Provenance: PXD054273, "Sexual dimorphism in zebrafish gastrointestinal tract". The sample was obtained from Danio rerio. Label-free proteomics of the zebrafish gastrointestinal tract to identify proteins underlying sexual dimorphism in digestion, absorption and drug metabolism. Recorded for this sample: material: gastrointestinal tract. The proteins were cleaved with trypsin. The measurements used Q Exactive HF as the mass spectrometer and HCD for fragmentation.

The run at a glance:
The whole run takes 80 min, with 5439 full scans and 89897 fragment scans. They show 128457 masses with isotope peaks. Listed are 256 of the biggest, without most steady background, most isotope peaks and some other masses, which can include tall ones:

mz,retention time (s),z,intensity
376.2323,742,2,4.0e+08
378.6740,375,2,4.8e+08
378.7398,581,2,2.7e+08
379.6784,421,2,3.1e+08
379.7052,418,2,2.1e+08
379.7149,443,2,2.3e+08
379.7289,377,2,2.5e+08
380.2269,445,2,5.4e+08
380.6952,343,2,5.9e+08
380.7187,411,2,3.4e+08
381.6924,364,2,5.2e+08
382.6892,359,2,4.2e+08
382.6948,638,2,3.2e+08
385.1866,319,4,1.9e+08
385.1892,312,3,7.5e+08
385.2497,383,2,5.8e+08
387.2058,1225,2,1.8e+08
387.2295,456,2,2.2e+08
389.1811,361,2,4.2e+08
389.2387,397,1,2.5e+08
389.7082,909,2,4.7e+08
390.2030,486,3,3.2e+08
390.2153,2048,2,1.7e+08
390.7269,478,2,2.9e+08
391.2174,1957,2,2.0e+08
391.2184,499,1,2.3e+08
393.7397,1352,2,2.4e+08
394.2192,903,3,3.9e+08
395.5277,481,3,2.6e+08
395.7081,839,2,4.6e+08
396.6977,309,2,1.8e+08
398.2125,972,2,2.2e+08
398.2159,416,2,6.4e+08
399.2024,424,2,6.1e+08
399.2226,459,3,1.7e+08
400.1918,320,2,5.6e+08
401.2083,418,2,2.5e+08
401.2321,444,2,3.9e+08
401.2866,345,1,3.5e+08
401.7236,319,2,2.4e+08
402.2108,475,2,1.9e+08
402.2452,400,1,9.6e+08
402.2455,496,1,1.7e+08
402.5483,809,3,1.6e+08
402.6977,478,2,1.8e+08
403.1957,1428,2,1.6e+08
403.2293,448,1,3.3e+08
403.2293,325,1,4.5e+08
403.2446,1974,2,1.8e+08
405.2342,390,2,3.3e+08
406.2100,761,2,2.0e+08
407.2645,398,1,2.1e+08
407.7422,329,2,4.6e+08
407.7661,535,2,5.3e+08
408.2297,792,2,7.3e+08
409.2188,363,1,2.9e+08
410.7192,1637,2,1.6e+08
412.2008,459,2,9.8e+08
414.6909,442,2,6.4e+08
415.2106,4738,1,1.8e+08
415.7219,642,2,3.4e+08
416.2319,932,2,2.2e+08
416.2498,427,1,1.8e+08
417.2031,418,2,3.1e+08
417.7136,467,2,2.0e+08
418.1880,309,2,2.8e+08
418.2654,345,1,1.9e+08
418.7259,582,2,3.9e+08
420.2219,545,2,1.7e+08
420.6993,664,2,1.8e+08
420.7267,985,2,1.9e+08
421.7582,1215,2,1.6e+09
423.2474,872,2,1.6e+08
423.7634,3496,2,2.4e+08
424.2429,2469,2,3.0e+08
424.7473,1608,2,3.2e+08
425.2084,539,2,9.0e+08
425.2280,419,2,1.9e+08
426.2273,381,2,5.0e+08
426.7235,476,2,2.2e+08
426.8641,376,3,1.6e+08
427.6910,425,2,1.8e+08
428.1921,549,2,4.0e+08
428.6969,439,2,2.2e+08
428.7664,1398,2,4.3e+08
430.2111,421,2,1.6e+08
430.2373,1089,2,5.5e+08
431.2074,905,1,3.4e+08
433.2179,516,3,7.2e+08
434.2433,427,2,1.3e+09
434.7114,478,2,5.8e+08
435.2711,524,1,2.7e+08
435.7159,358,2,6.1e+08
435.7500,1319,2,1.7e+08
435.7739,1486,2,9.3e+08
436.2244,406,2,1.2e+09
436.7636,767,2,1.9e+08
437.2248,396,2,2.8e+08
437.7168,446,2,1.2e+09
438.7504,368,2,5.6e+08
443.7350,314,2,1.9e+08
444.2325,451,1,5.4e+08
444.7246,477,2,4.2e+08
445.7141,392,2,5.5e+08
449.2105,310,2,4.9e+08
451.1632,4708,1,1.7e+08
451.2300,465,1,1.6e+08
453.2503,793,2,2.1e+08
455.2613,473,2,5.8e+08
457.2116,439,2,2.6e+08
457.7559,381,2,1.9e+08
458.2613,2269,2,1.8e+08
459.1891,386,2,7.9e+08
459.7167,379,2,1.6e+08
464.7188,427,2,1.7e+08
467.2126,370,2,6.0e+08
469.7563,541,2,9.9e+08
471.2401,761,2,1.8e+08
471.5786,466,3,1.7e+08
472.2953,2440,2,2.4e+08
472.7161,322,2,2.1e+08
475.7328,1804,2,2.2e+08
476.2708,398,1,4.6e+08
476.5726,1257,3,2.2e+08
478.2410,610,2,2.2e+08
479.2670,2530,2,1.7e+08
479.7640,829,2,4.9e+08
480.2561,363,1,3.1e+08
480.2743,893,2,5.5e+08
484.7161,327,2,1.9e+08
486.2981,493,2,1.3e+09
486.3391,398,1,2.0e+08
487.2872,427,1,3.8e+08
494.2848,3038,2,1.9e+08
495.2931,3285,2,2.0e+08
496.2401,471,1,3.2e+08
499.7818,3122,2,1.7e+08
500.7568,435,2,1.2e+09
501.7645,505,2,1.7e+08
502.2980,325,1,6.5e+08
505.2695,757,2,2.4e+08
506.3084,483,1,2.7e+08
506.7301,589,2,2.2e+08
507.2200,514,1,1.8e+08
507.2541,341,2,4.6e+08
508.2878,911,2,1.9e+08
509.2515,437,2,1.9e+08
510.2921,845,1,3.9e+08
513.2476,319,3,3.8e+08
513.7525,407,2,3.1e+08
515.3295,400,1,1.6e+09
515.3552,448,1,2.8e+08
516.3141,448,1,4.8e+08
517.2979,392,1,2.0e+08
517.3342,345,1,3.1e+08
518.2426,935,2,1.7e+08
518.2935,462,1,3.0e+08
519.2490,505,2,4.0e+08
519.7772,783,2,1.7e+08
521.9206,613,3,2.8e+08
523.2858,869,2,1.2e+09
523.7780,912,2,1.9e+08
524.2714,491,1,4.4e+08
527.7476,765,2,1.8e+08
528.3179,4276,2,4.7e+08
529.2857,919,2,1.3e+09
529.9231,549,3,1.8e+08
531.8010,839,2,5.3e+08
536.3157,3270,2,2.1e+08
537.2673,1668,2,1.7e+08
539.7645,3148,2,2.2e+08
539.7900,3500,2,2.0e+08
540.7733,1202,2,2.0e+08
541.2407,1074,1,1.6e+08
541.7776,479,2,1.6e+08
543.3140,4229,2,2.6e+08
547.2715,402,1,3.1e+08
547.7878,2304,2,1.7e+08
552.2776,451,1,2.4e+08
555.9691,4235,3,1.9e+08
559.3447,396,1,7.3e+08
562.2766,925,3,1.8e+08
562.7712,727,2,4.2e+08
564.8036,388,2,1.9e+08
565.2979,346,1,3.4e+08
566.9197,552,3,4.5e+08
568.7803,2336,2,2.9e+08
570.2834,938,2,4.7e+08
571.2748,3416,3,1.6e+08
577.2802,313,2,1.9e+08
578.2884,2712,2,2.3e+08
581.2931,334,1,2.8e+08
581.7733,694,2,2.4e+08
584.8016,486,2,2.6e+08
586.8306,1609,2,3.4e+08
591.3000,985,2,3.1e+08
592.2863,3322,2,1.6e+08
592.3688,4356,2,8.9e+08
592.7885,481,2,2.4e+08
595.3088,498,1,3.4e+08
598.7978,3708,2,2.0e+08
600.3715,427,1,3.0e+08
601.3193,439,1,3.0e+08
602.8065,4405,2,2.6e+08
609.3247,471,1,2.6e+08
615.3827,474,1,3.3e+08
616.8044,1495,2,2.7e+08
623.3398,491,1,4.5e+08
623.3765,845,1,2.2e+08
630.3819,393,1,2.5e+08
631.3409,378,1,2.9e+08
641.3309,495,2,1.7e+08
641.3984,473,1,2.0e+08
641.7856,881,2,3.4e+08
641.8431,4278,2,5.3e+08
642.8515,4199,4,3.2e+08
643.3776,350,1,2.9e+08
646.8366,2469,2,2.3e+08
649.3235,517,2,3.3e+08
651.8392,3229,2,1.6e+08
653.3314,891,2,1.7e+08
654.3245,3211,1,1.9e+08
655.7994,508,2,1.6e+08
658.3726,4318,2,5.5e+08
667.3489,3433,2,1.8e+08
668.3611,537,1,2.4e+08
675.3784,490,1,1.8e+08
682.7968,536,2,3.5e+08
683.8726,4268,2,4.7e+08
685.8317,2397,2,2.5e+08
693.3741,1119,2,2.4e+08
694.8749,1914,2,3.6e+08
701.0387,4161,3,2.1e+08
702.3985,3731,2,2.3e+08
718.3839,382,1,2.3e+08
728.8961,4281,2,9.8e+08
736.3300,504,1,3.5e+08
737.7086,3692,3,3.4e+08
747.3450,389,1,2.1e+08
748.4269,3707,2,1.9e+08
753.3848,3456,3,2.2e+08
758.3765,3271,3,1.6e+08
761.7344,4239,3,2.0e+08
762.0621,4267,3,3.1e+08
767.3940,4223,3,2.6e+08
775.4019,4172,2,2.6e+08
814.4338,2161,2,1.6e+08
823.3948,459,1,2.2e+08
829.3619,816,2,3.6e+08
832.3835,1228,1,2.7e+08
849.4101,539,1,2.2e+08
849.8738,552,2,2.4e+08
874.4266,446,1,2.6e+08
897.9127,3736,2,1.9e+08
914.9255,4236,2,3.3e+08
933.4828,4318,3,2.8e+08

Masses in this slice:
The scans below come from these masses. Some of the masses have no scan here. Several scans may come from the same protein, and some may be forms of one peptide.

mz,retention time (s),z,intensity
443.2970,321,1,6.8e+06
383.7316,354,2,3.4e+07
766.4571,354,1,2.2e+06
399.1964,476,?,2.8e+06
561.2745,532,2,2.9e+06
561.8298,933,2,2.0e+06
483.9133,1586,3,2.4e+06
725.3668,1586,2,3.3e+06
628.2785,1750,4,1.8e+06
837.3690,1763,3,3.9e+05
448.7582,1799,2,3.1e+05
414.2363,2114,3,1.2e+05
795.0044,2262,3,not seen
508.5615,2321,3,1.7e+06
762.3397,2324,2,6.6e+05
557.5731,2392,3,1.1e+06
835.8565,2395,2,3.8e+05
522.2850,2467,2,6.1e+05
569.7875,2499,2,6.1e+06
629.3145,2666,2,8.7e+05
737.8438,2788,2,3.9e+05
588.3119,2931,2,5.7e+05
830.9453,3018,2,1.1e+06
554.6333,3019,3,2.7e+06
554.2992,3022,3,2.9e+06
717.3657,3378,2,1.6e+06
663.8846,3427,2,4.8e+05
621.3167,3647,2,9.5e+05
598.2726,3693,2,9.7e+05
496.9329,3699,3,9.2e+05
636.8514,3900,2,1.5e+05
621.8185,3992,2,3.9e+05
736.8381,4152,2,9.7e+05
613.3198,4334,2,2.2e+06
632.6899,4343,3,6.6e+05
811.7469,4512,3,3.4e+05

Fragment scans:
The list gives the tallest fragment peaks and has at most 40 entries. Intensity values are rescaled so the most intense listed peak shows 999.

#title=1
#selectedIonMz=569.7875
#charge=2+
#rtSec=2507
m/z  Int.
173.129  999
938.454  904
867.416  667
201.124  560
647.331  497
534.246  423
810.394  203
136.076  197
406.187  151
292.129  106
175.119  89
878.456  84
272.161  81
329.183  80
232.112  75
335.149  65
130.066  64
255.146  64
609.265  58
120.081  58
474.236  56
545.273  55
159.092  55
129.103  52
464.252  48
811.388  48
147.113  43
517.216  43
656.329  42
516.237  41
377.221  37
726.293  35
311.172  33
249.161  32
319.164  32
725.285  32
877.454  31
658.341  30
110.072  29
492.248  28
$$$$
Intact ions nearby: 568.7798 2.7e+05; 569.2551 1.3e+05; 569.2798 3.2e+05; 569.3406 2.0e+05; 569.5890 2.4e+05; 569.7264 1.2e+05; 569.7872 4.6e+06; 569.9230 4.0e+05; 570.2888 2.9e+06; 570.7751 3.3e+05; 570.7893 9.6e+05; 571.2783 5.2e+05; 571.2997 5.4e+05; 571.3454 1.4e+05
Peptide candidates:
1. SLAGYIQAC[Carbamidomethyl]R (confidence 0.99)
Source protein: Claudin 15-like b isoform X2 (cldn15lb, A0ACD6B7Y4)
Explained peaks:
| m/z | ion |
|---|---|
| 136.08 | imm(Y) |
| 173.13 | a2 |
| 175.12 | y1 |
| 201.12 | b2 |
| 272.16 | b3 |
| 292.13 | int AGY |
| 311.17 | b4-H2O |
| 329.18 | b4 |
| 335.15 | y2 |
| 406.19 | y3 |
| 464.25 | a5 |
| 474.24 | b5-H2O |
| 492.25 | b5 |
| 516.24 | y4-H2O |
| 517.22 | y4-NH3 |
| 534.25 | y4 |
| 647.33 | y5 |
| 810.39 | y6 |
| 867.42 | y7 |
| 938.45 | y8 |

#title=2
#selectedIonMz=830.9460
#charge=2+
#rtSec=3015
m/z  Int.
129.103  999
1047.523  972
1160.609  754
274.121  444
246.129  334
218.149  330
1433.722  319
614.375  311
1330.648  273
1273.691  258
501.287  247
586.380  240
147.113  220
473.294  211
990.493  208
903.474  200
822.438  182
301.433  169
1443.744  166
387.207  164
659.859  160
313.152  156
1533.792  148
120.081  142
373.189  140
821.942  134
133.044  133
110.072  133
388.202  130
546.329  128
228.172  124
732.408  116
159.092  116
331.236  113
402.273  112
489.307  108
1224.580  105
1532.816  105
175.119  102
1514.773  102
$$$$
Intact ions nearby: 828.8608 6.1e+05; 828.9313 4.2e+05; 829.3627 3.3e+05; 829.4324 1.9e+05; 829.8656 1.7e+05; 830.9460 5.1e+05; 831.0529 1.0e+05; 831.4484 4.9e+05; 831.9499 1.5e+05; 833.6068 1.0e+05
Peptide candidates:
1. KVC[Carbamidomethyl]IIGSGNWGSAIAK (confidence 0.99)
Source protein: Glycerol-3-phosphate dehydrogenase [NAD(+)] (gpd1c, Q7T3H5)
Explained peaks:
| m/z | ion |
|---|---|
| 129.10 | y1-H2O |
| 133.04 | imm(C(cam)) |
| 147.11 | y1 |
| 159.09 | imm(W) |
| 218.15 | y2 |
| 228.17 | b2 |
| 246.13 | int C[Carbamidomethyl]I-CO |
| 274.12 | int C[Carbamidomethyl]I |
| 331.24 | y3 |
| 373.19 | int VC[Carbamidomethyl]I |
| 387.21 | int C[Carbamidomethyl]II |
| 388.20 | b3 |
| 402.27 | y4 |
| 473.29 | a4 |
| 489.31 | y5 |
| 501.29 | b4 |
| 546.33 | y6 |
| 586.38 | a5 |
| 614.38 | b5 |
| 732.41 | y7 |
| 821.94 | prec-H2O++ |
| 822.44 | prec-NH3++ |
| 903.47 | y9 |
| 990.49 | y10 |
| 1047.52 | y11 |
| 1160.61 | y12 |
| 1273.69 | y13 |
| 1330.65 | b13 |
| 1433.72 | y14 |
| 1443.74 | b14 |
| 1514.77 | b15 |
| 1532.82 | y15 |

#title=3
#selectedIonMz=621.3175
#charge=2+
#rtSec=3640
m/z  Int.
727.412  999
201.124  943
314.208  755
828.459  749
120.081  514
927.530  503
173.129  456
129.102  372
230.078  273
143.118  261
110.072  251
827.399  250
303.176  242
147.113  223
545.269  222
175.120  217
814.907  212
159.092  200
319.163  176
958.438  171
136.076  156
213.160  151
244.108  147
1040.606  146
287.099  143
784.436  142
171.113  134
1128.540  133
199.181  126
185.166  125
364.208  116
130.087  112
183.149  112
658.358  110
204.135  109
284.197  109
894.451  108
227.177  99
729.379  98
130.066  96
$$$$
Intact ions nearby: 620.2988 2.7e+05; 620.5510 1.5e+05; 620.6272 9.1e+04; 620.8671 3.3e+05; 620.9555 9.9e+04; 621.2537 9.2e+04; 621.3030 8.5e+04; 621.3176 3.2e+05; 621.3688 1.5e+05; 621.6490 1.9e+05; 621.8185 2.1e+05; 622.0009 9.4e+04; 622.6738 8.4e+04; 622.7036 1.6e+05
Peptide candidates:
1. LGLMEM[Oxidation]VAFSK (confidence 0.98)
Source protein: Glycerol-3-phosphate dehydrogenase [NAD(+)] (gpd1c, Q7T3H5)
Explained peaks:
| m/z | ion |
|---|---|
| 120.08 | imm(F) |
| 129.10 | y1-H2O |
| 130.09 | y1-NH3 |
| 143.12 | a2 |
| 147.11 | y1 |
| 171.11 | b2 |
| 284.20 | b3 |
| 827.40 | y7 |
| 958.44 | y8 |
| 1128.54 | y10 |
Probable co-eluting peptide: SLLVTPVLDAGR (2+), giving y1 175.12, b2 201.12, y3 303.18, b3 314.21, y7 727.41, y8 828.46, y9 927.53, y10 1040.61

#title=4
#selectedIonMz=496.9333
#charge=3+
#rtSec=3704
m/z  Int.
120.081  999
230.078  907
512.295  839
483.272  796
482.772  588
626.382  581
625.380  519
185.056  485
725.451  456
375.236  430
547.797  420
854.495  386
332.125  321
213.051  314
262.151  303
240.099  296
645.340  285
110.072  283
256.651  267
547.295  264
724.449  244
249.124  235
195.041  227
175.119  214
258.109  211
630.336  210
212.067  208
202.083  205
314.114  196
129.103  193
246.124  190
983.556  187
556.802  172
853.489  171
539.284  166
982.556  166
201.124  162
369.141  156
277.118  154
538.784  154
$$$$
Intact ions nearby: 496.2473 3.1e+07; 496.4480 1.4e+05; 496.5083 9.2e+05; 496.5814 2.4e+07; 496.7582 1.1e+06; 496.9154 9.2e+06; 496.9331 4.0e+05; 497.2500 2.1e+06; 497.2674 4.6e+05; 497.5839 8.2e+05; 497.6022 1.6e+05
Peptide candidates:
1. ASASLYRDIISHR (confidence 0.40)
2. another sequence or form (confidence 0.60)
Source protein: Beta-klotho (klb, A0A0R4IX01), if the peptide is right
Explained peaks:
| m/z | ion |
|---|---|
| 110.07 | imm(H) |
| 175.12 | y1 |
| 256.65 | y4++ |
| 512.30 | y4 |
| 625.38 | y5 |

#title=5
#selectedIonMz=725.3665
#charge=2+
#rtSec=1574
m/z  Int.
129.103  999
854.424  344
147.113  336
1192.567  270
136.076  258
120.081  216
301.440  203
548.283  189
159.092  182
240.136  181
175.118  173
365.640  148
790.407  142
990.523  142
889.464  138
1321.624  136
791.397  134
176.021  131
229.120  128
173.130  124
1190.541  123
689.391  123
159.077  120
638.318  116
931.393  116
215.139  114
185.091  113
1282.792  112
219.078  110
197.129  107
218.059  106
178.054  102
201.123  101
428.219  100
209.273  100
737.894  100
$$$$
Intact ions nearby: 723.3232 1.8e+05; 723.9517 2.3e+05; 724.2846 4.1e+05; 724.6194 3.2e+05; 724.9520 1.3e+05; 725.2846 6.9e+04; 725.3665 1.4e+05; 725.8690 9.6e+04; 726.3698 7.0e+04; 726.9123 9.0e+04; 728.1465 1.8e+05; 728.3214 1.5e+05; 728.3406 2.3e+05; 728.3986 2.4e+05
Peptide candidates:
1. KESDTVELC[Carbamidomethyl]GALK (confidence 0.99)
Source protein: Glycerol-3-phosphate dehydrogenase [NAD(+)] (gpd1c, Q7T3H5)
Explained peaks:
| m/z | ion |
|---|---|
| 129.10 | y1-H2O |
| 147.11 | y1 |
| 240.14 | b2-H2O |
| 548.28 | y5 |
| 790.41 | y7 |
| 889.46 | y8 |
| 990.52 | y9 |
| 1190.54 | b11 |
| 1192.57 | y11 |
| 1321.62 | y12 |

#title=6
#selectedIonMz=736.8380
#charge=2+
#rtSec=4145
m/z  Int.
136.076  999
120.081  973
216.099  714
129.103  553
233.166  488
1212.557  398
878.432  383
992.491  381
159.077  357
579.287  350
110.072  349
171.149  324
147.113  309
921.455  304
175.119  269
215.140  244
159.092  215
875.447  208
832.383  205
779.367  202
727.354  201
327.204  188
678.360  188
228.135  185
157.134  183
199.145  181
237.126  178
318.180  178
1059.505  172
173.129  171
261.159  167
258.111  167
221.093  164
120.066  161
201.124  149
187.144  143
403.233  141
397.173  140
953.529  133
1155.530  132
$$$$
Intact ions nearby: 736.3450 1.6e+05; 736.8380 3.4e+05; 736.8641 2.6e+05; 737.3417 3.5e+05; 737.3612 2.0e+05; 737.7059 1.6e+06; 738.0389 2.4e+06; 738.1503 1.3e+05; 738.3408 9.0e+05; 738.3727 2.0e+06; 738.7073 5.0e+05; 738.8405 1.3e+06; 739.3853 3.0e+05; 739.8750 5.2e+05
Peptide candidates:
1. VVQEFNDPFYGGT (confidence 0.85)
2. another sequence or form (confidence 0.15)
Source protein: Claudin 15-like b isoform X2 (cldn15lb, A0ACD6B7Y4)
Explained peaks:
| m/z | ion |
|---|---|
| 120.07 | y1 |
| 120.08 | imm(F) |
| 136.08 | imm(Y) |
| 159.08 | y2-H2O |
| 171.15 | a2 |
| 199.15 | b2 |
| 216.10 | y3-H2O |
| 327.20 | b3 |
| 397.17 | y4 |
| 832.38 | b7 |

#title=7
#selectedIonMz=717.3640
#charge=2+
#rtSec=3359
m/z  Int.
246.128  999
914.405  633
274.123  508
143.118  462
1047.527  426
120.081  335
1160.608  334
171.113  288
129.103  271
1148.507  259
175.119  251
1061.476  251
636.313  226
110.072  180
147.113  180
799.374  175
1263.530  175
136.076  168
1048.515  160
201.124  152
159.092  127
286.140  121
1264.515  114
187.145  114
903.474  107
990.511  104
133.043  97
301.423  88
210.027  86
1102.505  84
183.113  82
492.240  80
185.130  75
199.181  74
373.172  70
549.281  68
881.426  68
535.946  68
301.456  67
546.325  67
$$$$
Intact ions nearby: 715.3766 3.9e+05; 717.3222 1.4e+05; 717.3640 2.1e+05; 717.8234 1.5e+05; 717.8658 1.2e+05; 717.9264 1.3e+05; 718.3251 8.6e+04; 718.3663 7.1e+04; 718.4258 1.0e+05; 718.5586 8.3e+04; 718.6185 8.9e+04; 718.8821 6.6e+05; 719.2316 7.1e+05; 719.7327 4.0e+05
Compared with scan 2, this peptide measures about 227.16 Da lighter. The peaks in common include that scan's y1, y6, y9, y10, y11 and y12. Moved by the same mass: scan 2's b4 to 274.12 (b2 here).
Peptide candidates:
1. C[Carbamidomethyl]IIGSGNWGSAIAK (confidence 0.90)
Source protein: Glycerol-3-phosphate dehydrogenase [NAD(+)] (gpd1c, Q7T3H5)
Explained peaks:
| m/z | ion |
|---|---|
| 129.10 | y1-H2O |
| 133.04 | a1 |
| 147.11 | y1 |
| 159.09 | imm(W) |
| 201.12 | y2-NH3 |
| 246.13 | a2 |
| 274.12 | b2 |
| 546.33 | y6 |
| 903.47 | y9 |
| 990.51 | y10 |
| 1047.53 | y11 |
| 1160.61 | y12 |

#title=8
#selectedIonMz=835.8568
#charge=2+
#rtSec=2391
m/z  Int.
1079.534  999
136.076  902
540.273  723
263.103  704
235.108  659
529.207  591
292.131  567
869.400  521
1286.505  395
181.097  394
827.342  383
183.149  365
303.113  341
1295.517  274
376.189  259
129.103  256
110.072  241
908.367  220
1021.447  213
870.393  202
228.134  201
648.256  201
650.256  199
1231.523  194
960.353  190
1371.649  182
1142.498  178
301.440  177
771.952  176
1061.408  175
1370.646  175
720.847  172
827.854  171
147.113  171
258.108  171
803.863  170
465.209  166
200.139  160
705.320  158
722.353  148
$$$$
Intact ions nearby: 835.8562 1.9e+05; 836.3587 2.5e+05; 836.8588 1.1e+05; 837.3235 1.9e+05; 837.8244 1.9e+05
Peptide candidates:
1. DFINC[Carbamidomethyl]LQNHPEHM[Oxidation] (confidence 0.98)
Source protein: Glycerol-3-phosphate dehydrogenase [NAD(+)] (gpd1c, Q7T3H5)
Explained peaks:
| m/z | ion |
|---|---|
| 110.07 | imm(H) |
| 235.11 | a2 |
| 263.10 | b2 |
| 303.11 | y2 |
| 376.19 | b3 |
| 465.21 | y4-CH4SO |
| 529.21 | y4 |
| 648.26 | y10++ |
| 650.26 | b5 |
| 827.34 | prec-NH3++ |
| 908.37 | y7 |
| 1021.45 | y8 |
| 1142.50 | b9 |
| 1231.52 | y10-CH4SO |
| 1295.52 | y10 |

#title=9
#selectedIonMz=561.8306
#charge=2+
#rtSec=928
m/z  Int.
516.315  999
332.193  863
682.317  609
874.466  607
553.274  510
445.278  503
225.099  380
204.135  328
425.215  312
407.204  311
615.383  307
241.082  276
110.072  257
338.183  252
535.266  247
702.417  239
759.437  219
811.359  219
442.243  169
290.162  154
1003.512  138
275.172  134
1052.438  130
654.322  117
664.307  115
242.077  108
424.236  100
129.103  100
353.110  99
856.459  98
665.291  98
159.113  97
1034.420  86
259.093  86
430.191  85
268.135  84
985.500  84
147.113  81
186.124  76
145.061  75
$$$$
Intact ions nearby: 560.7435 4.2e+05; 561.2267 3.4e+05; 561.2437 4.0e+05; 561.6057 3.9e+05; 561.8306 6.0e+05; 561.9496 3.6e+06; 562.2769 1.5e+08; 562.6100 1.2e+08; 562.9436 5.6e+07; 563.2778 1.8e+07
Peptide candidates: none found

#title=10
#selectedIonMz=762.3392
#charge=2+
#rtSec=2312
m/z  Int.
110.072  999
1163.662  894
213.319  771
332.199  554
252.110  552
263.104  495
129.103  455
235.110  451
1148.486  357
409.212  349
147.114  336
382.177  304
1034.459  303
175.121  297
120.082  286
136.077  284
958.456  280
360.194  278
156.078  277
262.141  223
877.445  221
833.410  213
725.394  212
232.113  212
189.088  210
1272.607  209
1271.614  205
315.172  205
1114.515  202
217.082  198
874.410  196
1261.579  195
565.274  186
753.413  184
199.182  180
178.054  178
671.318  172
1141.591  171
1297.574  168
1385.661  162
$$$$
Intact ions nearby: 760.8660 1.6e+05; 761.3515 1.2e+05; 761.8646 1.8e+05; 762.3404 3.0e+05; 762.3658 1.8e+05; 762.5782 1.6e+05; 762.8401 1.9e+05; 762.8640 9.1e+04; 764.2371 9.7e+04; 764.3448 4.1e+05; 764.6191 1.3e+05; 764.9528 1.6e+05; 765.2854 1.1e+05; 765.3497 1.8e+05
Relative to scan 8, the neutral mass is about 147.04 Da lighter. The peaks in common include that scan's b2. Moved by the same mass: scan 8's y2 to 156.08 (y1 here), y4 to 382.18 (y3 here), y8 to 874.41 (y7 here), y10 to 1148.49 (y9 here).
Peptide candidates:
1. DFINC[Carbamidomethyl]LQNHPEH (confidence 0.99)
Source protein: Glycerol-3-phosphate dehydrogenase [NAD(+)] (gpd1c, Q7T3H5)
Explained peaks:
| m/z | ion |
|---|---|
| 110.07 | imm(H) |
| 120.08 | imm(F) |
| 156.08 | y1 |
| 235.11 | a2 |
| 263.10 | b2 |
| 382.18 | y3 |
| 874.41 | y7 |
| 1034.46 | y8 |
| 1148.49 | y9 |
| 1261.58 | y10 |

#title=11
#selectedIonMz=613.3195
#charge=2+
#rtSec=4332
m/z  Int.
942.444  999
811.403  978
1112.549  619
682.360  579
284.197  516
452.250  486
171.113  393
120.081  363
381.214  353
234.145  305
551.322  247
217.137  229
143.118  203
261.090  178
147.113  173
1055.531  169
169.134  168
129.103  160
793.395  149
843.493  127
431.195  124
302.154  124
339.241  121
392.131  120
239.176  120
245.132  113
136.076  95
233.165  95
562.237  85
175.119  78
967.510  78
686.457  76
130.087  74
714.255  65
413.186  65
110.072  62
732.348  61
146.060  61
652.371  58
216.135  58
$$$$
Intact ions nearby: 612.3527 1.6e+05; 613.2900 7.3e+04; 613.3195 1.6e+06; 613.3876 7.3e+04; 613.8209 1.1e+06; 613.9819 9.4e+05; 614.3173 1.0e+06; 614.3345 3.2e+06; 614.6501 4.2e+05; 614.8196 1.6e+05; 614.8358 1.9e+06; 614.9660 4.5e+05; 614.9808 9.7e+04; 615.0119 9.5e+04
Against scan 3, the neutral mass is about 16.00 Da lighter. The peaks in common include scan 3's b2, b3 and y1. Shifted by that mass: scan 3's y7 to 811.40, y8 to 942.44, y10 to 1112.55.
Peptide candidates:
1. LGLMEMVAFSK (confidence 0.99)
Source protein: Glycerol-3-phosphate dehydrogenase [NAD(+)] (gpd1c, Q7T3H5)
Explained peaks:
| m/z | ion |
|---|---|
| 120.08 | imm(F) |
| 129.10 | y1-H2O |
| 130.09 | y1-NH3 |
| 143.12 | a2 |
| 147.11 | y1 |
| 171.11 | b2 |
| 216.14 | y2-H2O |
| 217.14 | int LM-CO |
| 234.15 | y2 |
| 245.13 | int LM |
| 261.09 | int ME |
| 284.20 | b3 |
| 302.15 | int GLM |
| 381.21 | y3 |
| 392.13 | int MEM |
| 431.20 | int GLME |
| 452.25 | y4 |
| 551.32 | y5 |
| 682.36 | y6 |
| 793.40 | y7-H2O |
| 811.40 | y7 |
| 942.44 | y8 |
| 1055.53 | y9 |
| 1112.55 | y10 |

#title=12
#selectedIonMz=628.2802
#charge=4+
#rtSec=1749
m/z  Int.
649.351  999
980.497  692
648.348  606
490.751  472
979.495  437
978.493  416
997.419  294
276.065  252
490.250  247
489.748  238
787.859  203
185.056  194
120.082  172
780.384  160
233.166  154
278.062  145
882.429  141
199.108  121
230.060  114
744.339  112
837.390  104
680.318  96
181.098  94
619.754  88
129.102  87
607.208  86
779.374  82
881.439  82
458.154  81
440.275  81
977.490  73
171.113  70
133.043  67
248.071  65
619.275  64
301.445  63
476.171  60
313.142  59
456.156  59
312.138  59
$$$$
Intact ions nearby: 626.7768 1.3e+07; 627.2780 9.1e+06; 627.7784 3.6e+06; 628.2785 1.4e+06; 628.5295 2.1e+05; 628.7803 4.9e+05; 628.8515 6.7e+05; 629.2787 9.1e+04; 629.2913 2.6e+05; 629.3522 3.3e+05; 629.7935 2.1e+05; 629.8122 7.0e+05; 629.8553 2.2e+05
Peptide candidates:
1. EDDGSSFVVSGAGVEEDSSTDHRK (confidence 0.60)
2. another sequence or form (confidence 0.40)
Source protein: Tartrate-resistant acid phosphatase type 5 (acp5b, Q6DHF5), if the peptide is right
Explained peaks:
| m/z | ion |
|---|---|
| 120.08 | imm(F) |
| 129.10 | y1-H2O |
| 440.28 | y3 |
| 680.32 | y12++ |
| 744.34 | y14++ |
| 787.86 | y15++ |
| 837.39 | y16++ |

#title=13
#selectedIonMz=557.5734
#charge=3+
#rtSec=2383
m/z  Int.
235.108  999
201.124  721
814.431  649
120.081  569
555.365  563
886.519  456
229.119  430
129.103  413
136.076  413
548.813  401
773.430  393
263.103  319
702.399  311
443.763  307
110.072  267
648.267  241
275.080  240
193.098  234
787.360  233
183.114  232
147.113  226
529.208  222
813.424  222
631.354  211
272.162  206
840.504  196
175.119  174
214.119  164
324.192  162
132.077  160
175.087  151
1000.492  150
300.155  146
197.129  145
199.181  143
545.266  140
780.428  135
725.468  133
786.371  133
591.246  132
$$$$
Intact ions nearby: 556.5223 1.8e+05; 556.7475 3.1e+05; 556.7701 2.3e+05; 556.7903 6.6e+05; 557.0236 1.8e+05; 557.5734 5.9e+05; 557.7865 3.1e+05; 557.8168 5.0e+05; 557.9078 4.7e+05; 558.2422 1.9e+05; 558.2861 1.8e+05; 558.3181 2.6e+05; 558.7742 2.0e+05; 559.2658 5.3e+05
The same neutral mass as scan 8, at another charge and at about the same time. Shared peaks include that scan's b2, y4 and y10++.
Peptide candidates:
1. DFINC[Carbamidomethyl]LQNHPEHM[Oxidation] (confidence 0.90)
Source protein: Glycerol-3-phosphate dehydrogenase [NAD(+)] (gpd1c, Q7T3H5)
Explained peaks:
| m/z | ion |
|---|---|
| 110.07 | imm(H) |
| 120.08 | imm(F) |
| 235.11 | a2 |
| 263.10 | b2 |
| 529.21 | y4 |
| 591.25 | y9++ |
| 648.27 | y10++ |

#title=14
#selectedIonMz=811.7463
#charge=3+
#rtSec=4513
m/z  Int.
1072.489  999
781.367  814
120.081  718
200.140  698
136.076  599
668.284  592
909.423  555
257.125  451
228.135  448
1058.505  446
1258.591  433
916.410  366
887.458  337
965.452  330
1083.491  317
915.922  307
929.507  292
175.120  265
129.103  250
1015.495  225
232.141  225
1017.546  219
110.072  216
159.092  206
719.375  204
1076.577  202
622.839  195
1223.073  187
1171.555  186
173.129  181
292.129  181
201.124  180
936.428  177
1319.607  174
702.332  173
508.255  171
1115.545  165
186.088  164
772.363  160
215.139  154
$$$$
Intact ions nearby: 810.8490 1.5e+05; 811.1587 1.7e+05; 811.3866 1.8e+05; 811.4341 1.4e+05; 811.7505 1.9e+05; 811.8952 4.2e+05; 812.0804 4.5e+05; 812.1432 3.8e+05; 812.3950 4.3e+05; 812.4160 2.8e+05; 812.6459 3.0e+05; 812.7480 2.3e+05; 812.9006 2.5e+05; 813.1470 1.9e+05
Peptide candidates:
1. NITDKFPLFVSVYQIC[Carbamidomethyl]FEGR (confidence 0.99)
Source protein: Glycerol-3-phosphate dehydrogenase [NAD(+)] (gpd1c, Q7T3H5)
Explained peaks:
| m/z | ion |
|---|---|
| 120.08 | imm(F) |
| 136.08 | imm(Y) |
| 175.12 | y1 |
| 200.14 | a2 |
| 215.14 | int IT |
| 228.14 | b2 |
| 232.14 | y2 |
| 292.13 | int YQ |
| 508.26 | y4 |
| 622.84 | b11-H2O++ |
| 668.28 | y5 |
| 719.38 | b6 |
| 781.37 | y6 |
| 909.42 | y7 |
| 929.51 | b8 |
| 1072.49 | y8 |
| 1076.58 | b9 |
| 1171.56 | y9 |
| 1258.59 | y10 |

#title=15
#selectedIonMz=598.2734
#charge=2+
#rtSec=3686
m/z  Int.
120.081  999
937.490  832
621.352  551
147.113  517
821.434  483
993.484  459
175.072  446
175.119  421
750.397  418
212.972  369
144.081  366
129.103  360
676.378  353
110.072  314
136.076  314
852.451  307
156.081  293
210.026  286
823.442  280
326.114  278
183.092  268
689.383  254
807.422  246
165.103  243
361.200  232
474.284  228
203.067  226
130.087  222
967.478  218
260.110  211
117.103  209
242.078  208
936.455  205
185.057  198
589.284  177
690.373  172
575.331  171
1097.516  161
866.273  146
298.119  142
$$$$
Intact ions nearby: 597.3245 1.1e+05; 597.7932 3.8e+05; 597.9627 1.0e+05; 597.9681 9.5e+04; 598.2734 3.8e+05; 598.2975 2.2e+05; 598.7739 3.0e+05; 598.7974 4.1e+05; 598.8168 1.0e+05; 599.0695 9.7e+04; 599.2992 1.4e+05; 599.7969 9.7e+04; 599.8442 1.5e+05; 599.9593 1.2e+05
Peptide candidates:
1. DSGDAEFLWR (confidence 0.99)
Source protein: Regulator of microtubule dynamics protein 1 (rmdn1, A7MBU4)
Explained peaks:
| m/z | ion |
|---|---|
| 120.08 | imm(F) |
| 175.07 | a2 |
| 175.12 | y1 |
| 185.06 | b2-H2O |
| 203.07 | b2 |
| 242.08 | b3-H2O |
| 361.20 | y2 |
| 474.28 | y3 |
| 621.35 | y4 |
| 750.40 | y5 |
| 821.43 | y6 |
| 936.46 | y7 |
| 993.48 | y8 |

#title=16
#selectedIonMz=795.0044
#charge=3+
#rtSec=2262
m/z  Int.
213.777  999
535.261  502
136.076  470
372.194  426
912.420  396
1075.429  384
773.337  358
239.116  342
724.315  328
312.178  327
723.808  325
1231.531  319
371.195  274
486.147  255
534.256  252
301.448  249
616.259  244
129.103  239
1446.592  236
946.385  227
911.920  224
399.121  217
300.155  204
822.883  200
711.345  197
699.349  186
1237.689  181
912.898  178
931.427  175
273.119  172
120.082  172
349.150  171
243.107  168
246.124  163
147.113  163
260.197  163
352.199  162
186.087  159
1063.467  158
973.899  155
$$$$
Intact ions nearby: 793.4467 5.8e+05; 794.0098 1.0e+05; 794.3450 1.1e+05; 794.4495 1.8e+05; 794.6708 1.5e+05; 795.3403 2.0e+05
Peptide candidates:
1. EDDGSSFVVSGAGVEEDSSTDHR via the M+1 peak (confidence 0.90)
Source protein: Tartrate-resistant acid phosphatase type 5 (acp5b, Q6DHF5)
Explained peaks:
| m/z | ion |
|---|---|
| 120.08 | imm(F) |
| 186.09 | int GAG |
| 273.12 | int SGAG |
| 312.18 | y2 |
| 399.12 | b4-H2O |
| 486.15 | b5-H2O |
| 616.26 | y11++ |
| 723.81 | y14++ |
| 724.32 | y14++ M+1 |
| 773.34 | y15++ |
| 822.88 | y16++ |
| 931.43 | y18-NH3++ |
| 946.39 | y8 |
| 1075.43 | y9 |
| 1231.53 | y11 |
| 1446.59 | y14 |

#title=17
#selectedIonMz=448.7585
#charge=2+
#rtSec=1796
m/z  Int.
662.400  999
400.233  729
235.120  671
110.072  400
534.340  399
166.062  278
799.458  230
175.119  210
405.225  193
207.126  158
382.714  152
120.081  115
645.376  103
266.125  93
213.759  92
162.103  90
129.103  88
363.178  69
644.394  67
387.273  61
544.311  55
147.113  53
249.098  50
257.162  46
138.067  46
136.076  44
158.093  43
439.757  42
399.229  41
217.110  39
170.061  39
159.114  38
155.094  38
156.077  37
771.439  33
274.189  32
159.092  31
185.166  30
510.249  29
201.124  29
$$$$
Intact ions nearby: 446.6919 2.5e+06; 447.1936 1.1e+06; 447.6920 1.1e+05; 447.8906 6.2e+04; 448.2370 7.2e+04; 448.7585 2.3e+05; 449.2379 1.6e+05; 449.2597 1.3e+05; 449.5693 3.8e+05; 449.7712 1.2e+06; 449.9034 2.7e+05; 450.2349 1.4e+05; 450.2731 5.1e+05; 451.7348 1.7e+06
Peptide candidates:
1. PHQFIVR (confidence 0.99)
Source protein: Glycerol-3-phosphate dehydrogenase [NAD(+)] (gpd1c, Q7T3H5)
Explained peaks:
| m/z | ion |
|---|---|
| 110.07 | imm(H) |
| 120.08 | imm(F) |
| 158.09 | y1-NH3 |
| 175.12 | y1 |
| 207.13 | a2 |
| 217.11 | b2-H2O |
| 235.12 | b2 |
| 257.16 | y2-NH3 |
| 266.13 | int HQ |
| 274.19 | y2 |
| 363.18 | b3 |
| 387.27 | y3 |
| 400.23 | y6++ |
| 439.76 | prec-H2O++ |
| 510.25 | b4 |
| 534.34 | y4 |
| 645.38 | y5-NH3 |
| 662.40 | y5 |
| 799.46 | y6 |

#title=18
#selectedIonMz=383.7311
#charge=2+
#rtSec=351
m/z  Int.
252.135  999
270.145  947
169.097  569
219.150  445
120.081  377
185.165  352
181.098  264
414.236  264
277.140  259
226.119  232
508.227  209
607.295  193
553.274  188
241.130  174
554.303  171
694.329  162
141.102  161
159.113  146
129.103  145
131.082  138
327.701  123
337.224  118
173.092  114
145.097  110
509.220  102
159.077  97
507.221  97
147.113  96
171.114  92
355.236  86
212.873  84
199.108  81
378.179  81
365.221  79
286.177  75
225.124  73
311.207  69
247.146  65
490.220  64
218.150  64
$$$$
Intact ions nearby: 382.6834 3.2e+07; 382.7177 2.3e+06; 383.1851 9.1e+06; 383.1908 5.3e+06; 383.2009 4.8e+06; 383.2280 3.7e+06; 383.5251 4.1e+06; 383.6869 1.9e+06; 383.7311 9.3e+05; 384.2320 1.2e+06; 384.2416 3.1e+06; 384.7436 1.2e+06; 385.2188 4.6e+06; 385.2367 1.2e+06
Peptide candidates:
1. IVGHNVK (confidence 0.90)
Source protein: Glycerol-3-phosphate dehydrogenase [NAD(+)] (gpd1c, Q7T3H5)
Explained peaks:
| m/z | ion |
|---|---|
| 129.10 | y1-H2O |
| 147.11 | y1 |
| 185.17 | a2 |
| 554.30 | y5 |

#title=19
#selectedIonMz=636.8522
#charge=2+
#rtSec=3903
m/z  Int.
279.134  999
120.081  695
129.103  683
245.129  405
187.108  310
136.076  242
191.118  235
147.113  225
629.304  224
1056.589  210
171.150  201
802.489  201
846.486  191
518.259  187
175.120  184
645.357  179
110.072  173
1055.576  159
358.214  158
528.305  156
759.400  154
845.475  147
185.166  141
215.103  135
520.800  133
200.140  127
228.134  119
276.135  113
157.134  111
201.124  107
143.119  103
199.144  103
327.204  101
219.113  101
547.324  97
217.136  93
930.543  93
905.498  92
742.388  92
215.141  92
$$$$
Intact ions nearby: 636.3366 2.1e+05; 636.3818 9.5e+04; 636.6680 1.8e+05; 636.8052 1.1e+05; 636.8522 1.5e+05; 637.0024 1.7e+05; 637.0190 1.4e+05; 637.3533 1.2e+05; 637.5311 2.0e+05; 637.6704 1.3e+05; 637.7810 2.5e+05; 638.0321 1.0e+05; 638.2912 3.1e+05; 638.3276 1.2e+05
Peptide candidates:
1. DVQQAALWLTK (confidence 0.90)
Source protein: Regulator of microtubule dynamics protein 1 (rmdn1, A7MBU4)
Explained peaks:
| m/z | ion |
|---|---|
| 129.10 | y1-H2O |
| 147.11 | y1 |
| 187.11 | a2 |
| 215.10 | b2 |
| 520.80 | y9-H2O++ |
| 547.32 | y4 |
| 802.49 | y7 |
| 930.54 | y8 |

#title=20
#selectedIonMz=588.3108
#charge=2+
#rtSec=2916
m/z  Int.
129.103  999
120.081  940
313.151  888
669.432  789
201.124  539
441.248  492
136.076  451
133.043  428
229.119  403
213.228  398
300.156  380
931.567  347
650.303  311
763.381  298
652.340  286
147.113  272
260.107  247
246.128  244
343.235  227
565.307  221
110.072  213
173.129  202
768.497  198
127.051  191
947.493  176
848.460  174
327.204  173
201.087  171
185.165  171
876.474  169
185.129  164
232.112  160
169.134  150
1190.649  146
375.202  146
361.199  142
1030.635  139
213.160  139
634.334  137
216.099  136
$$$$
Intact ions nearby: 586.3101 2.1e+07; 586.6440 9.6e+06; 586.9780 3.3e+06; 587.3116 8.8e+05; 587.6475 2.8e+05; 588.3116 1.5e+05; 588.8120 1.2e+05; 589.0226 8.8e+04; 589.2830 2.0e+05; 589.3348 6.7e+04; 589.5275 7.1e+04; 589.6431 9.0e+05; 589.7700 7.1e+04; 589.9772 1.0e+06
Peptide candidates:
1. DLALLSSAEEK (confidence 0.99)
Source protein: Regulator of microtubule dynamics protein 1 (rmdn1, A7MBU4)
Explained peaks:
| m/z | ion |
|---|---|
| 129.10 | y1-H2O |
| 147.11 | y1 |
| 201.12 | a2 |
| 229.12 | b2 |
| 300.16 | b3 |
| 650.30 | y6 |
| 763.38 | y7 |
| 876.47 | y8 |
| 947.49 | y9 |

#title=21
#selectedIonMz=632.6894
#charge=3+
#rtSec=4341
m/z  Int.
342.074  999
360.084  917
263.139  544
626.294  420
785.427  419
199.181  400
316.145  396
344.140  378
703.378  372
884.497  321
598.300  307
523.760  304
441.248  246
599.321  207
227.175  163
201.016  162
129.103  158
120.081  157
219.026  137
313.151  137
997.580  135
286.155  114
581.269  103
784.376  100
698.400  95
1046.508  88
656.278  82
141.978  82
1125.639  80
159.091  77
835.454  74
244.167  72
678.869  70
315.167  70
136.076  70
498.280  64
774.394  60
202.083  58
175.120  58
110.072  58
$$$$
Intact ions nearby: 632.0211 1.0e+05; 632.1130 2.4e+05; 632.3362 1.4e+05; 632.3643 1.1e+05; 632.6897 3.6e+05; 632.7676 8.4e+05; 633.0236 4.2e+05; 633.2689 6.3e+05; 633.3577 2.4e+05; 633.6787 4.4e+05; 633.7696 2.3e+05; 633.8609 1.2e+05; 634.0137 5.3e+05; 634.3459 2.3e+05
Peptide candidates:
1. LLNSLTEQIVSVTSHVR (confidence 0.99)
Source protein: Neuroguidin (ngdn, Q6PFJ1)
Explained peaks:
| m/z | ion |
|---|---|
| 110.07 | imm(H) |
| 175.12 | y1 |
| 199.18 | a2 |
| 227.18 | b2 |
| 315.17 | int LNS |
| 498.28 | y4 |
| 599.32 | y5 |
| 698.40 | y6 |
| 785.43 | y7 |
| 835.45 | y15++ |
| 884.50 | y8 |
| 997.58 | y9 |
| 1125.64 | y10 |

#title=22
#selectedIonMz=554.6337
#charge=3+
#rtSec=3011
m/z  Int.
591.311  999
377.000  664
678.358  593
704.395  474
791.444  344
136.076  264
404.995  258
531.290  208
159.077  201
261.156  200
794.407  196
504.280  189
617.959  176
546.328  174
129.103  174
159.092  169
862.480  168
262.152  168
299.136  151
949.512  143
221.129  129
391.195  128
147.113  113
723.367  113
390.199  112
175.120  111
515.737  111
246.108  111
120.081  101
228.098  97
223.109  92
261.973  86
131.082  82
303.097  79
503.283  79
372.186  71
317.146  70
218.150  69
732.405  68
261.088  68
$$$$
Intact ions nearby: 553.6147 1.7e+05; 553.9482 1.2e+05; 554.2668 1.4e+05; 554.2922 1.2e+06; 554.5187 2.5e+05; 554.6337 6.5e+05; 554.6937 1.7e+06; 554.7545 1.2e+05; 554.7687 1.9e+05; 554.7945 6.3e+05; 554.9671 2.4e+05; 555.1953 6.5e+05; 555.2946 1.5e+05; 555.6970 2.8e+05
Peptide candidates:
1. KVC[Carbamidomethyl]IIGSGNWGSAIAK via the M+1 peak (confidence 0.80)
2. another sequence or form (confidence 0.20)
Source protein: Glycerol-3-phosphate dehydrogenase [NAD(+)] (gpd1c, Q7T3H5), if the peptide is right
Explained peaks:
| m/z | ion |
|---|---|
| 129.10 | y1-H2O |
| 147.11 | y1 |
| 159.09 | imm(W) |
| 218.15 | y2 |
| 546.33 | y6 |
| 732.41 | y7 |

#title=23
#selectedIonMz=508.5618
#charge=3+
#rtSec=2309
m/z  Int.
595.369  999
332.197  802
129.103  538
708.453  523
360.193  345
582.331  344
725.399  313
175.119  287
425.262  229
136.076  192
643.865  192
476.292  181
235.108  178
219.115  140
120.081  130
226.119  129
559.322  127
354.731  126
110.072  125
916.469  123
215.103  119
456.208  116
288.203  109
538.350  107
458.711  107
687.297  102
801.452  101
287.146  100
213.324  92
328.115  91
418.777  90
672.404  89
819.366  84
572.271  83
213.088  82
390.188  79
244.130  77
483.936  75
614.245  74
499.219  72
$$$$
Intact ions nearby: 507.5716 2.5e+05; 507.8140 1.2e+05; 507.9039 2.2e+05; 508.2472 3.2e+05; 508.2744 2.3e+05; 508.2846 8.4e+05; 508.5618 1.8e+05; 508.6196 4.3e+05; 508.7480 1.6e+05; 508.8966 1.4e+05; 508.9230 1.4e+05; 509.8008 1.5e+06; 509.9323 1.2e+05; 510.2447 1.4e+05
Peptide candidates:
1. DFINC[Carbamidomethyl]LQNHPEH (confidence 0.55)
2. another sequence or form (confidence 0.45)
Source protein: Glycerol-3-phosphate dehydrogenase [NAD(+)] (gpd1c, Q7T3H5), if the peptide is right
Explained peaks:
| m/z | ion |
|---|---|
| 110.07 | imm(H) |
| 120.08 | imm(F) |
| 235.11 | a2 |

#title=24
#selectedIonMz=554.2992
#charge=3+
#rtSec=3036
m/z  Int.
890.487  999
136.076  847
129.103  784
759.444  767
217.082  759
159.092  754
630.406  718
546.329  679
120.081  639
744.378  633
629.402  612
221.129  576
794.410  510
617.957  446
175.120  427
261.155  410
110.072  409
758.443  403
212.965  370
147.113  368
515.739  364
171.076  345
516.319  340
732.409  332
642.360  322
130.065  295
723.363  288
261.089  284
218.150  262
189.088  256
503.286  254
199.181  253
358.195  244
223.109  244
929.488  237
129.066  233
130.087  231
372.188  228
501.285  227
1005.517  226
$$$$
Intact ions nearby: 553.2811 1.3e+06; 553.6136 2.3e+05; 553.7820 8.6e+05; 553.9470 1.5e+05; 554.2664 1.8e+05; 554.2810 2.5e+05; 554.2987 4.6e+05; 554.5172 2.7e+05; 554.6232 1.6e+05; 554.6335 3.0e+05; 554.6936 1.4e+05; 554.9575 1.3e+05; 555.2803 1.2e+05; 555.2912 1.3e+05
The same neutral mass as scan 2, in a different charge state and at about the same time. The peaks in common include scan 2's b4, y1, y2, y6 and y7.
Peptide candidates:
1. KVC[Carbamidomethyl]IIGSGNWGSAIAK (confidence 0.90)
Source protein: Glycerol-3-phosphate dehydrogenase [NAD(+)] (gpd1c, Q7T3H5)
Explained peaks:
| m/z | ion |
|---|---|
| 129.10 | y1-H2O |
| 130.09 | y1-NH3 |
| 147.11 | y1 |
| 159.09 | imm(W) |
| 218.15 | y2 |
| 358.20 | y7-NH3++ |
| 501.29 | b4 |
| 546.33 | y6 |
| 732.41 | y7 |
| 929.49 | b9 |

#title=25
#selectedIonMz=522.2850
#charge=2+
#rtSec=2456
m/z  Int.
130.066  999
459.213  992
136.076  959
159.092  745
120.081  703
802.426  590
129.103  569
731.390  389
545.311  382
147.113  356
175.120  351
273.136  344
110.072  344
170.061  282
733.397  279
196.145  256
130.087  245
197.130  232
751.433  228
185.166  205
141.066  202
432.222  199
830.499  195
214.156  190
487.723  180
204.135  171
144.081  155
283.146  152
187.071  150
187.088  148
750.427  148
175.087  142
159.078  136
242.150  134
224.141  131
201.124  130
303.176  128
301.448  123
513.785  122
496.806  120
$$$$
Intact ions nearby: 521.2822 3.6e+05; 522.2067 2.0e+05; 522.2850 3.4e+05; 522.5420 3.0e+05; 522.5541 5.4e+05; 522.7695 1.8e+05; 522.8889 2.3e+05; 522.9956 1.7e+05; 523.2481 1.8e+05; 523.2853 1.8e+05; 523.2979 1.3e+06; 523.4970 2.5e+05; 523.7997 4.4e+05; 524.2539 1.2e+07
Peptide candidates:
1. QLAWIEQR (confidence 0.98)
Source protein: Tartrate-resistant acid phosphatase type 5 (acp5b, Q6DHF5)
Explained peaks:
| m/z | ion |
|---|---|
| 159.09 | imm(W) |
| 175.12 | y1 |
| 214.16 | a2 |
| 224.14 | b2-H2O |
| 242.15 | b2 |
| 303.18 | y2 |
| 432.22 | y3 |
| 545.31 | y4 |
| 731.39 | y5 |
| 802.43 | y6 |

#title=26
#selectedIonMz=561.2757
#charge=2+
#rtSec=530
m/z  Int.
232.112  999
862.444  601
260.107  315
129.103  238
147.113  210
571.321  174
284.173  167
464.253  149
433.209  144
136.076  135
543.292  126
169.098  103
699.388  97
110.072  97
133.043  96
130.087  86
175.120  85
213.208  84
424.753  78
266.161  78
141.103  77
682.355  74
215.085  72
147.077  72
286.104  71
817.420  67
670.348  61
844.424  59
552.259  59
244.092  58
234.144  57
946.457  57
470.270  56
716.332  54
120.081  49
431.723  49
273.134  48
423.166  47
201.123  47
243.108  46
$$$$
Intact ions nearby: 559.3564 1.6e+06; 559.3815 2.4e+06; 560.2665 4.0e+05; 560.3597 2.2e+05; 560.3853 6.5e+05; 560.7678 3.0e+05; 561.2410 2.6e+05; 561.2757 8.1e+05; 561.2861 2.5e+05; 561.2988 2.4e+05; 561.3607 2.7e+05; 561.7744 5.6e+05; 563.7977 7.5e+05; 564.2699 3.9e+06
Peptide candidates:
1. C[Carbamidomethyl]VYQTSVHK (confidence 0.99)
Source protein: Tartrate-resistant acid phosphatase type 5 (acp5b, Q6DHF5)
Explained peaks:
| m/z | ion |
|---|---|
| 110.07 | imm(H) |
| 129.10 | y1-H2O |
| 130.09 | y1-NH3 |
| 133.04 | a1 |
| 136.08 | imm(Y) |
| 147.11 | y1 |
| 232.11 | a2 |
| 260.11 | b2 |
| 266.16 | y2-H2O |
| 284.17 | y2 |
| 423.17 | b3 |
| 431.72 | y7++ |
| 470.27 | y4 |
| 571.32 | y5 |
| 682.36 | y6-NH3 |
| 862.44 | y7 |

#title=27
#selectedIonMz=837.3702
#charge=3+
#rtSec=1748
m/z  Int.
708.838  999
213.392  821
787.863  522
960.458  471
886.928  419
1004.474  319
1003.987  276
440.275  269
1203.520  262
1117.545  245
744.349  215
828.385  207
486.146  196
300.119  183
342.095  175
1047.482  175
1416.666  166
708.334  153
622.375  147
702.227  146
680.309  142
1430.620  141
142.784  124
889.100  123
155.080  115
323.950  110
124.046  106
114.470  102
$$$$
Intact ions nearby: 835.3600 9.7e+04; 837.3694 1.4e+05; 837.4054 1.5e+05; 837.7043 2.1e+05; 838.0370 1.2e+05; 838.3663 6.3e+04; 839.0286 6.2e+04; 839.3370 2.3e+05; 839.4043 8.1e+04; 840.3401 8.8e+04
Peptide candidates:
1. EDDGSSFVVSGAGVEEDSSTDHRK (confidence 0.90)
Source protein: Tartrate-resistant acid phosphatase type 5 (acp5b, Q6DHF5)
Explained peaks:
| m/z | ion |
|---|---|
| 342.10 | b3-H2O |
| 440.28 | y3 |
| 486.15 | b5-H2O |
| 680.31 | y12++ |
| 744.35 | y14++ |
| 787.86 | y15++ |
| 828.39 | y16-H2O++ |
| 886.93 | y17++ |
| 960.46 | y18++ |
| 1003.99 | y19++ |
| 1047.48 | y20++ |
| 1203.52 | y10 |

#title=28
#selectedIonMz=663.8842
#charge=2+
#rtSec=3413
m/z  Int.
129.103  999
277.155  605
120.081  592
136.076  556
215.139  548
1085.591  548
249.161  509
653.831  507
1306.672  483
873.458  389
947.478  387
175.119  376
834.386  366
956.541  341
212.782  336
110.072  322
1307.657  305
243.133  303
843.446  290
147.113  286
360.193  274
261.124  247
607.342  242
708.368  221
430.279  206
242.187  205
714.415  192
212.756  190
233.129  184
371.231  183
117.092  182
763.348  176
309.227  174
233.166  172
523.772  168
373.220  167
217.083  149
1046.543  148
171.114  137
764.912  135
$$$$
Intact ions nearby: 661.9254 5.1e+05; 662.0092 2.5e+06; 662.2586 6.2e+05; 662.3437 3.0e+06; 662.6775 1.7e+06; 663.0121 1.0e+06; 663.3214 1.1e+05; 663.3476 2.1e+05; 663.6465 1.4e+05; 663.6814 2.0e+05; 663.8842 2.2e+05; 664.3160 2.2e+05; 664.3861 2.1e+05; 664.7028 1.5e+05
Peptide candidates:
1. LKELEDLLPTR (confidence 0.99)
Source protein: DnaJ homolog subfamily A member 2 (dnaja2a, Q7ZUP5)
Explained peaks:
| m/z | ion |
|---|---|
| 175.12 | y1 |
| 242.19 | b2 |
| 371.23 | b3 |
| 373.22 | y3 |
| 607.34 | y10++ |
| 714.42 | y6 |
| 956.54 | y8 |
| 1085.59 | y9 |

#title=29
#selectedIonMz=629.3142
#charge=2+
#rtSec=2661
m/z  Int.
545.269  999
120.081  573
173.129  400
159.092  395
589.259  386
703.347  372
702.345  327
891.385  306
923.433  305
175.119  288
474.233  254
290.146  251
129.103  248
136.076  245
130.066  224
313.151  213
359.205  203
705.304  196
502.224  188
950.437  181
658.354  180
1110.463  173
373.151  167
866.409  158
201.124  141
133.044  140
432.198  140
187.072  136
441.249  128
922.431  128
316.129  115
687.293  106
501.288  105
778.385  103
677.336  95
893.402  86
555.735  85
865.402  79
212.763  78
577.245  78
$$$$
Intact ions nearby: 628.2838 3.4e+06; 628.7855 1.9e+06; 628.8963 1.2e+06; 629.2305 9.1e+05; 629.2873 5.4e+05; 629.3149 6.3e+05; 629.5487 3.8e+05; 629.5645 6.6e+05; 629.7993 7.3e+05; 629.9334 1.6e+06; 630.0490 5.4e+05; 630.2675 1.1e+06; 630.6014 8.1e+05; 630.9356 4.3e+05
Peptide candidates:
1. LGLM[Oxidation]EM[Oxidation]VAFSK (confidence 0.60)
2. another sequence or form (confidence 0.40)
Source protein: Glycerol-3-phosphate dehydrogenase [NAD(+)] (gpd1c, Q7T3H5), if the peptide is right
Explained peaks:
| m/z | ion |
|---|---|
| 120.08 | imm(F) |
| 129.10 | y1-H2O |
Probable co-eluting peptide: EGFGYLSPDDR (2+), giving y1 175.12, b2 187.07, y2 290.15, y4 502.22, y5 589.26, y6 702.35, y7 865.40, y8 922.43

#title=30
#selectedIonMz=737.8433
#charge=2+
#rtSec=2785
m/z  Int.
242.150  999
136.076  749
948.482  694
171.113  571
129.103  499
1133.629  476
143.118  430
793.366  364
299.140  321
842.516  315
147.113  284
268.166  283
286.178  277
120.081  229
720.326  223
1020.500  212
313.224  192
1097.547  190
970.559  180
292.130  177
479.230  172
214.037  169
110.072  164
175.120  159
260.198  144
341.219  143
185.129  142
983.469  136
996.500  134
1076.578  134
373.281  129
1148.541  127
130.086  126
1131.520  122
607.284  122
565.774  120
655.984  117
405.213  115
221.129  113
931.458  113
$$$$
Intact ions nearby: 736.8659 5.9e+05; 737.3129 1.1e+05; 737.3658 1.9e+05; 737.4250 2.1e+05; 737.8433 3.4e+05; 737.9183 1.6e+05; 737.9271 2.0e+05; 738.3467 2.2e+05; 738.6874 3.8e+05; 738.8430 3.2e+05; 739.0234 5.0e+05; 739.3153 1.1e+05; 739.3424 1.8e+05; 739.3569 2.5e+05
Peptide candidates:
1. YYQNLWQTC[Carbamidomethyl]AK (confidence 0.99)
Source protein: Claudin 15-like b isoform X2 (cldn15lb, A0ACD6B7Y4)
Explained peaks:
| m/z | ion |
|---|---|
| 129.10 | y1-H2O |
| 130.09 | y1-NH3 |
| 136.08 | imm(Y) |
| 147.11 | y1 |
| 299.14 | a2 |
| 479.23 | y4 |
| 565.77 | y9-H2O++ |
| 607.28 | y5 |
| 793.37 | y6 |
| 1020.50 | y8 |
| 1131.52 | y9-NH3 |
| 1148.54 | y9 |

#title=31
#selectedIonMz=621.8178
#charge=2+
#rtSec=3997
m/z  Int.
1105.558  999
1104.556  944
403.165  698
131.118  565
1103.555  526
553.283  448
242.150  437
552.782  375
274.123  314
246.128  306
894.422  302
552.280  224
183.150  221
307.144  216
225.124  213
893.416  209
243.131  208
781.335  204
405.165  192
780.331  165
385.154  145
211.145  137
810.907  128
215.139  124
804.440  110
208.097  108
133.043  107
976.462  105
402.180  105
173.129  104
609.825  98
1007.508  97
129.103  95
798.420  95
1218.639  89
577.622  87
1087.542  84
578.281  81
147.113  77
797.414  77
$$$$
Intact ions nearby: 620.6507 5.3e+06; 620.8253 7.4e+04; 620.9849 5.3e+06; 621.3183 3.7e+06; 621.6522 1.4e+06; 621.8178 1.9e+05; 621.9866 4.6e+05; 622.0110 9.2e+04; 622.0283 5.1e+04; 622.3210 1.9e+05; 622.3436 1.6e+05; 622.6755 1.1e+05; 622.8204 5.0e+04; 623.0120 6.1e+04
Peptide candidates:
1. LGLM[Oxidation]EMVAFSK via the M+1 peak (confidence 0.20)
2. LGLMEM[Oxidation]VAFSK via the M+1 peak (confidence 0.10)
3. another sequence or form (confidence 0.70)
Source protein: Glycerol-3-phosphate dehydrogenase [NAD(+)] (gpd1c, Q7T3H5), if the peptide is right
Explained peaks for the leading candidate:
| m/z | ion |
|---|---|
| 129.10 | y1-H2O |
| 147.11 | y1 |

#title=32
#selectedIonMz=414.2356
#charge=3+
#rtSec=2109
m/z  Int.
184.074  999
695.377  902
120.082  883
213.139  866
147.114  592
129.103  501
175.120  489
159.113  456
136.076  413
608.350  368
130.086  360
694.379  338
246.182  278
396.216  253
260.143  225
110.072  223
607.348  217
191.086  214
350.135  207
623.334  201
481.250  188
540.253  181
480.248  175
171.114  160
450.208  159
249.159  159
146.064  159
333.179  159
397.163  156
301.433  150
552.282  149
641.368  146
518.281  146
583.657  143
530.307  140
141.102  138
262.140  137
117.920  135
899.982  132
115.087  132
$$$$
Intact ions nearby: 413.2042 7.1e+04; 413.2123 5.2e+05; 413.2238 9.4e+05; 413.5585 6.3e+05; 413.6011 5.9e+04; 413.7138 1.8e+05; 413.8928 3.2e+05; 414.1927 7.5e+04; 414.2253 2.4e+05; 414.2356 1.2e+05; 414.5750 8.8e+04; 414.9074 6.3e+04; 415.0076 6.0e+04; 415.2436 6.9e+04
Peptide candidates: no peptide assigned

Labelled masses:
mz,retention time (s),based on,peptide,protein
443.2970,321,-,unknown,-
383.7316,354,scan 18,IVGHNVK,gpd1c
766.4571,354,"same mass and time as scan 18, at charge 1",IVGHNVK,gpd1c
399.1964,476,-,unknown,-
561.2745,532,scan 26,C[Carbamidomethyl]VYQTSVHK,acp5b
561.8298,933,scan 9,unknown,-
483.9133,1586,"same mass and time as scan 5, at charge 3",KESDTVELC[Carbamidomethyl]GALK,gpd1c
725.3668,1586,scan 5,KESDTVELC[Carbamidomethyl]GALK,gpd1c
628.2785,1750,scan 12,EDDGSSFVVSGAGVEEDSSTDHRK (uncertain),"acp5b, if the peptide is right"
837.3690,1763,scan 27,EDDGSSFVVSGAGVEEDSSTDHRK,acp5b
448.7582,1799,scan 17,PHQFIVR,gpd1c
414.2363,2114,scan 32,unknown,-
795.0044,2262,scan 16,EDDGSSFVVSGAGVEEDSSTDHR via the M+1 peak,acp5b
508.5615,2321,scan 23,DFINC[Carbamidomethyl]LQNHPEH (uncertain),"gpd1c, if the peptide is right"
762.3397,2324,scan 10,DFINC[Carbamidomethyl]LQNHPEH,gpd1c
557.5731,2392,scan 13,DFINC[Carbamidomethyl]LQNHPEHM[Oxidation],gpd1c
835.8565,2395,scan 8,DFINC[Carbamidomethyl]LQNHPEHM[Oxidation],gpd1c
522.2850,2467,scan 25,QLAWIEQR,acp5b
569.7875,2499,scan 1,SLAGYIQAC[Carbamidomethyl]R,cldn15lb
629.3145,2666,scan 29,LGLM[Oxidation]EM[Oxidation]VAFSK (uncertain),"gpd1c, if the peptide is right"
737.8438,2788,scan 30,YYQNLWQTC[Carbamidomethyl]AK,cldn15lb
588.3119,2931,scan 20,DLALLSSAEEK,rmdn1
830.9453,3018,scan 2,KVC[Carbamidomethyl]IIGSGNWGSAIAK,gpd1c
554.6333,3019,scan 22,KVC[Carbamidomethyl]IIGSGNWGSAIAK via the M+1 peak (uncertain),"gpd1c, if the peptide is right"
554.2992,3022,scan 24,KVC[Carbamidomethyl]IIGSGNWGSAIAK,gpd1c
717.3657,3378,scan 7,C[Carbamidomethyl]IIGSGNWGSAIAK,gpd1c
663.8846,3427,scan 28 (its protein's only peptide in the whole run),LKELEDLLPTR,dnaja2a (rests on one peptide)
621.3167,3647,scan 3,LGLMEM[Oxidation]VAFSK,gpd1c
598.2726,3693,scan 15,DSGDAEFLWR,rmdn1
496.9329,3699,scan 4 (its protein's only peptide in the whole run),ASASLYRDIISHR (only a guess),"klb, if the peptide is right (rests on one peptide)"
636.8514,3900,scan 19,DVQQAALWLTK,rmdn1
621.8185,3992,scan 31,LGLM[Oxidation]EMVAFSK via the M+1 peak (only a guess),"gpd1c, if the peptide is right"
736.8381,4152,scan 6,VVQEFNDPFYGGT,cldn15lb
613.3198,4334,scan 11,LGLMEMVAFSK,gpd1c
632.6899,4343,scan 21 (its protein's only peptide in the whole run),LLNSLTEQIVSVTSHVR,ngdn (rests on one peptide)
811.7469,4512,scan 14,NITDKFPLFVSVYQIC[Carbamidomethyl]FEGR,gpd1c

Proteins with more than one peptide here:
- Scans 1, 6 and 30: 3 peptides of Claudin 15-like b isoform X2 (cldn15lb, A0ACD6B7Y4). These scans cover residues 44-54, 70-79 and 142-154 of its 221 residues.
- Scans 2, 3, 5, 7, 8, 10, 11, 13, 14, 17, 18 and 24: 9 peptides of Glycerol-3-phosphate dehydrogenase [NAD(+)] (gpd1c, Q7T3H5). These scans cover residues 5-27, 94-100, 192-204, 230-240, 314-333 and 337-349 of its 349 residues. Scans 22, 23, 29 and 31 may belong here too.
- Scans 15, 19 and 20: 3 peptides of Regulator of microtubule dynamics protein 1 (rmdn1, A7MBU4). These scans cover residues 96-105, 112-122 and 258-268 of its 295 residues.
- Scans 16, 25, 26 and 27: 4 peptides of Tartrate-resistant acid phosphatase type 5 (acp5b, Q6DHF5). These scans cover residues 185-192, 250-273 and 314-322 of its 327 residues. Scan 12 may belong here too.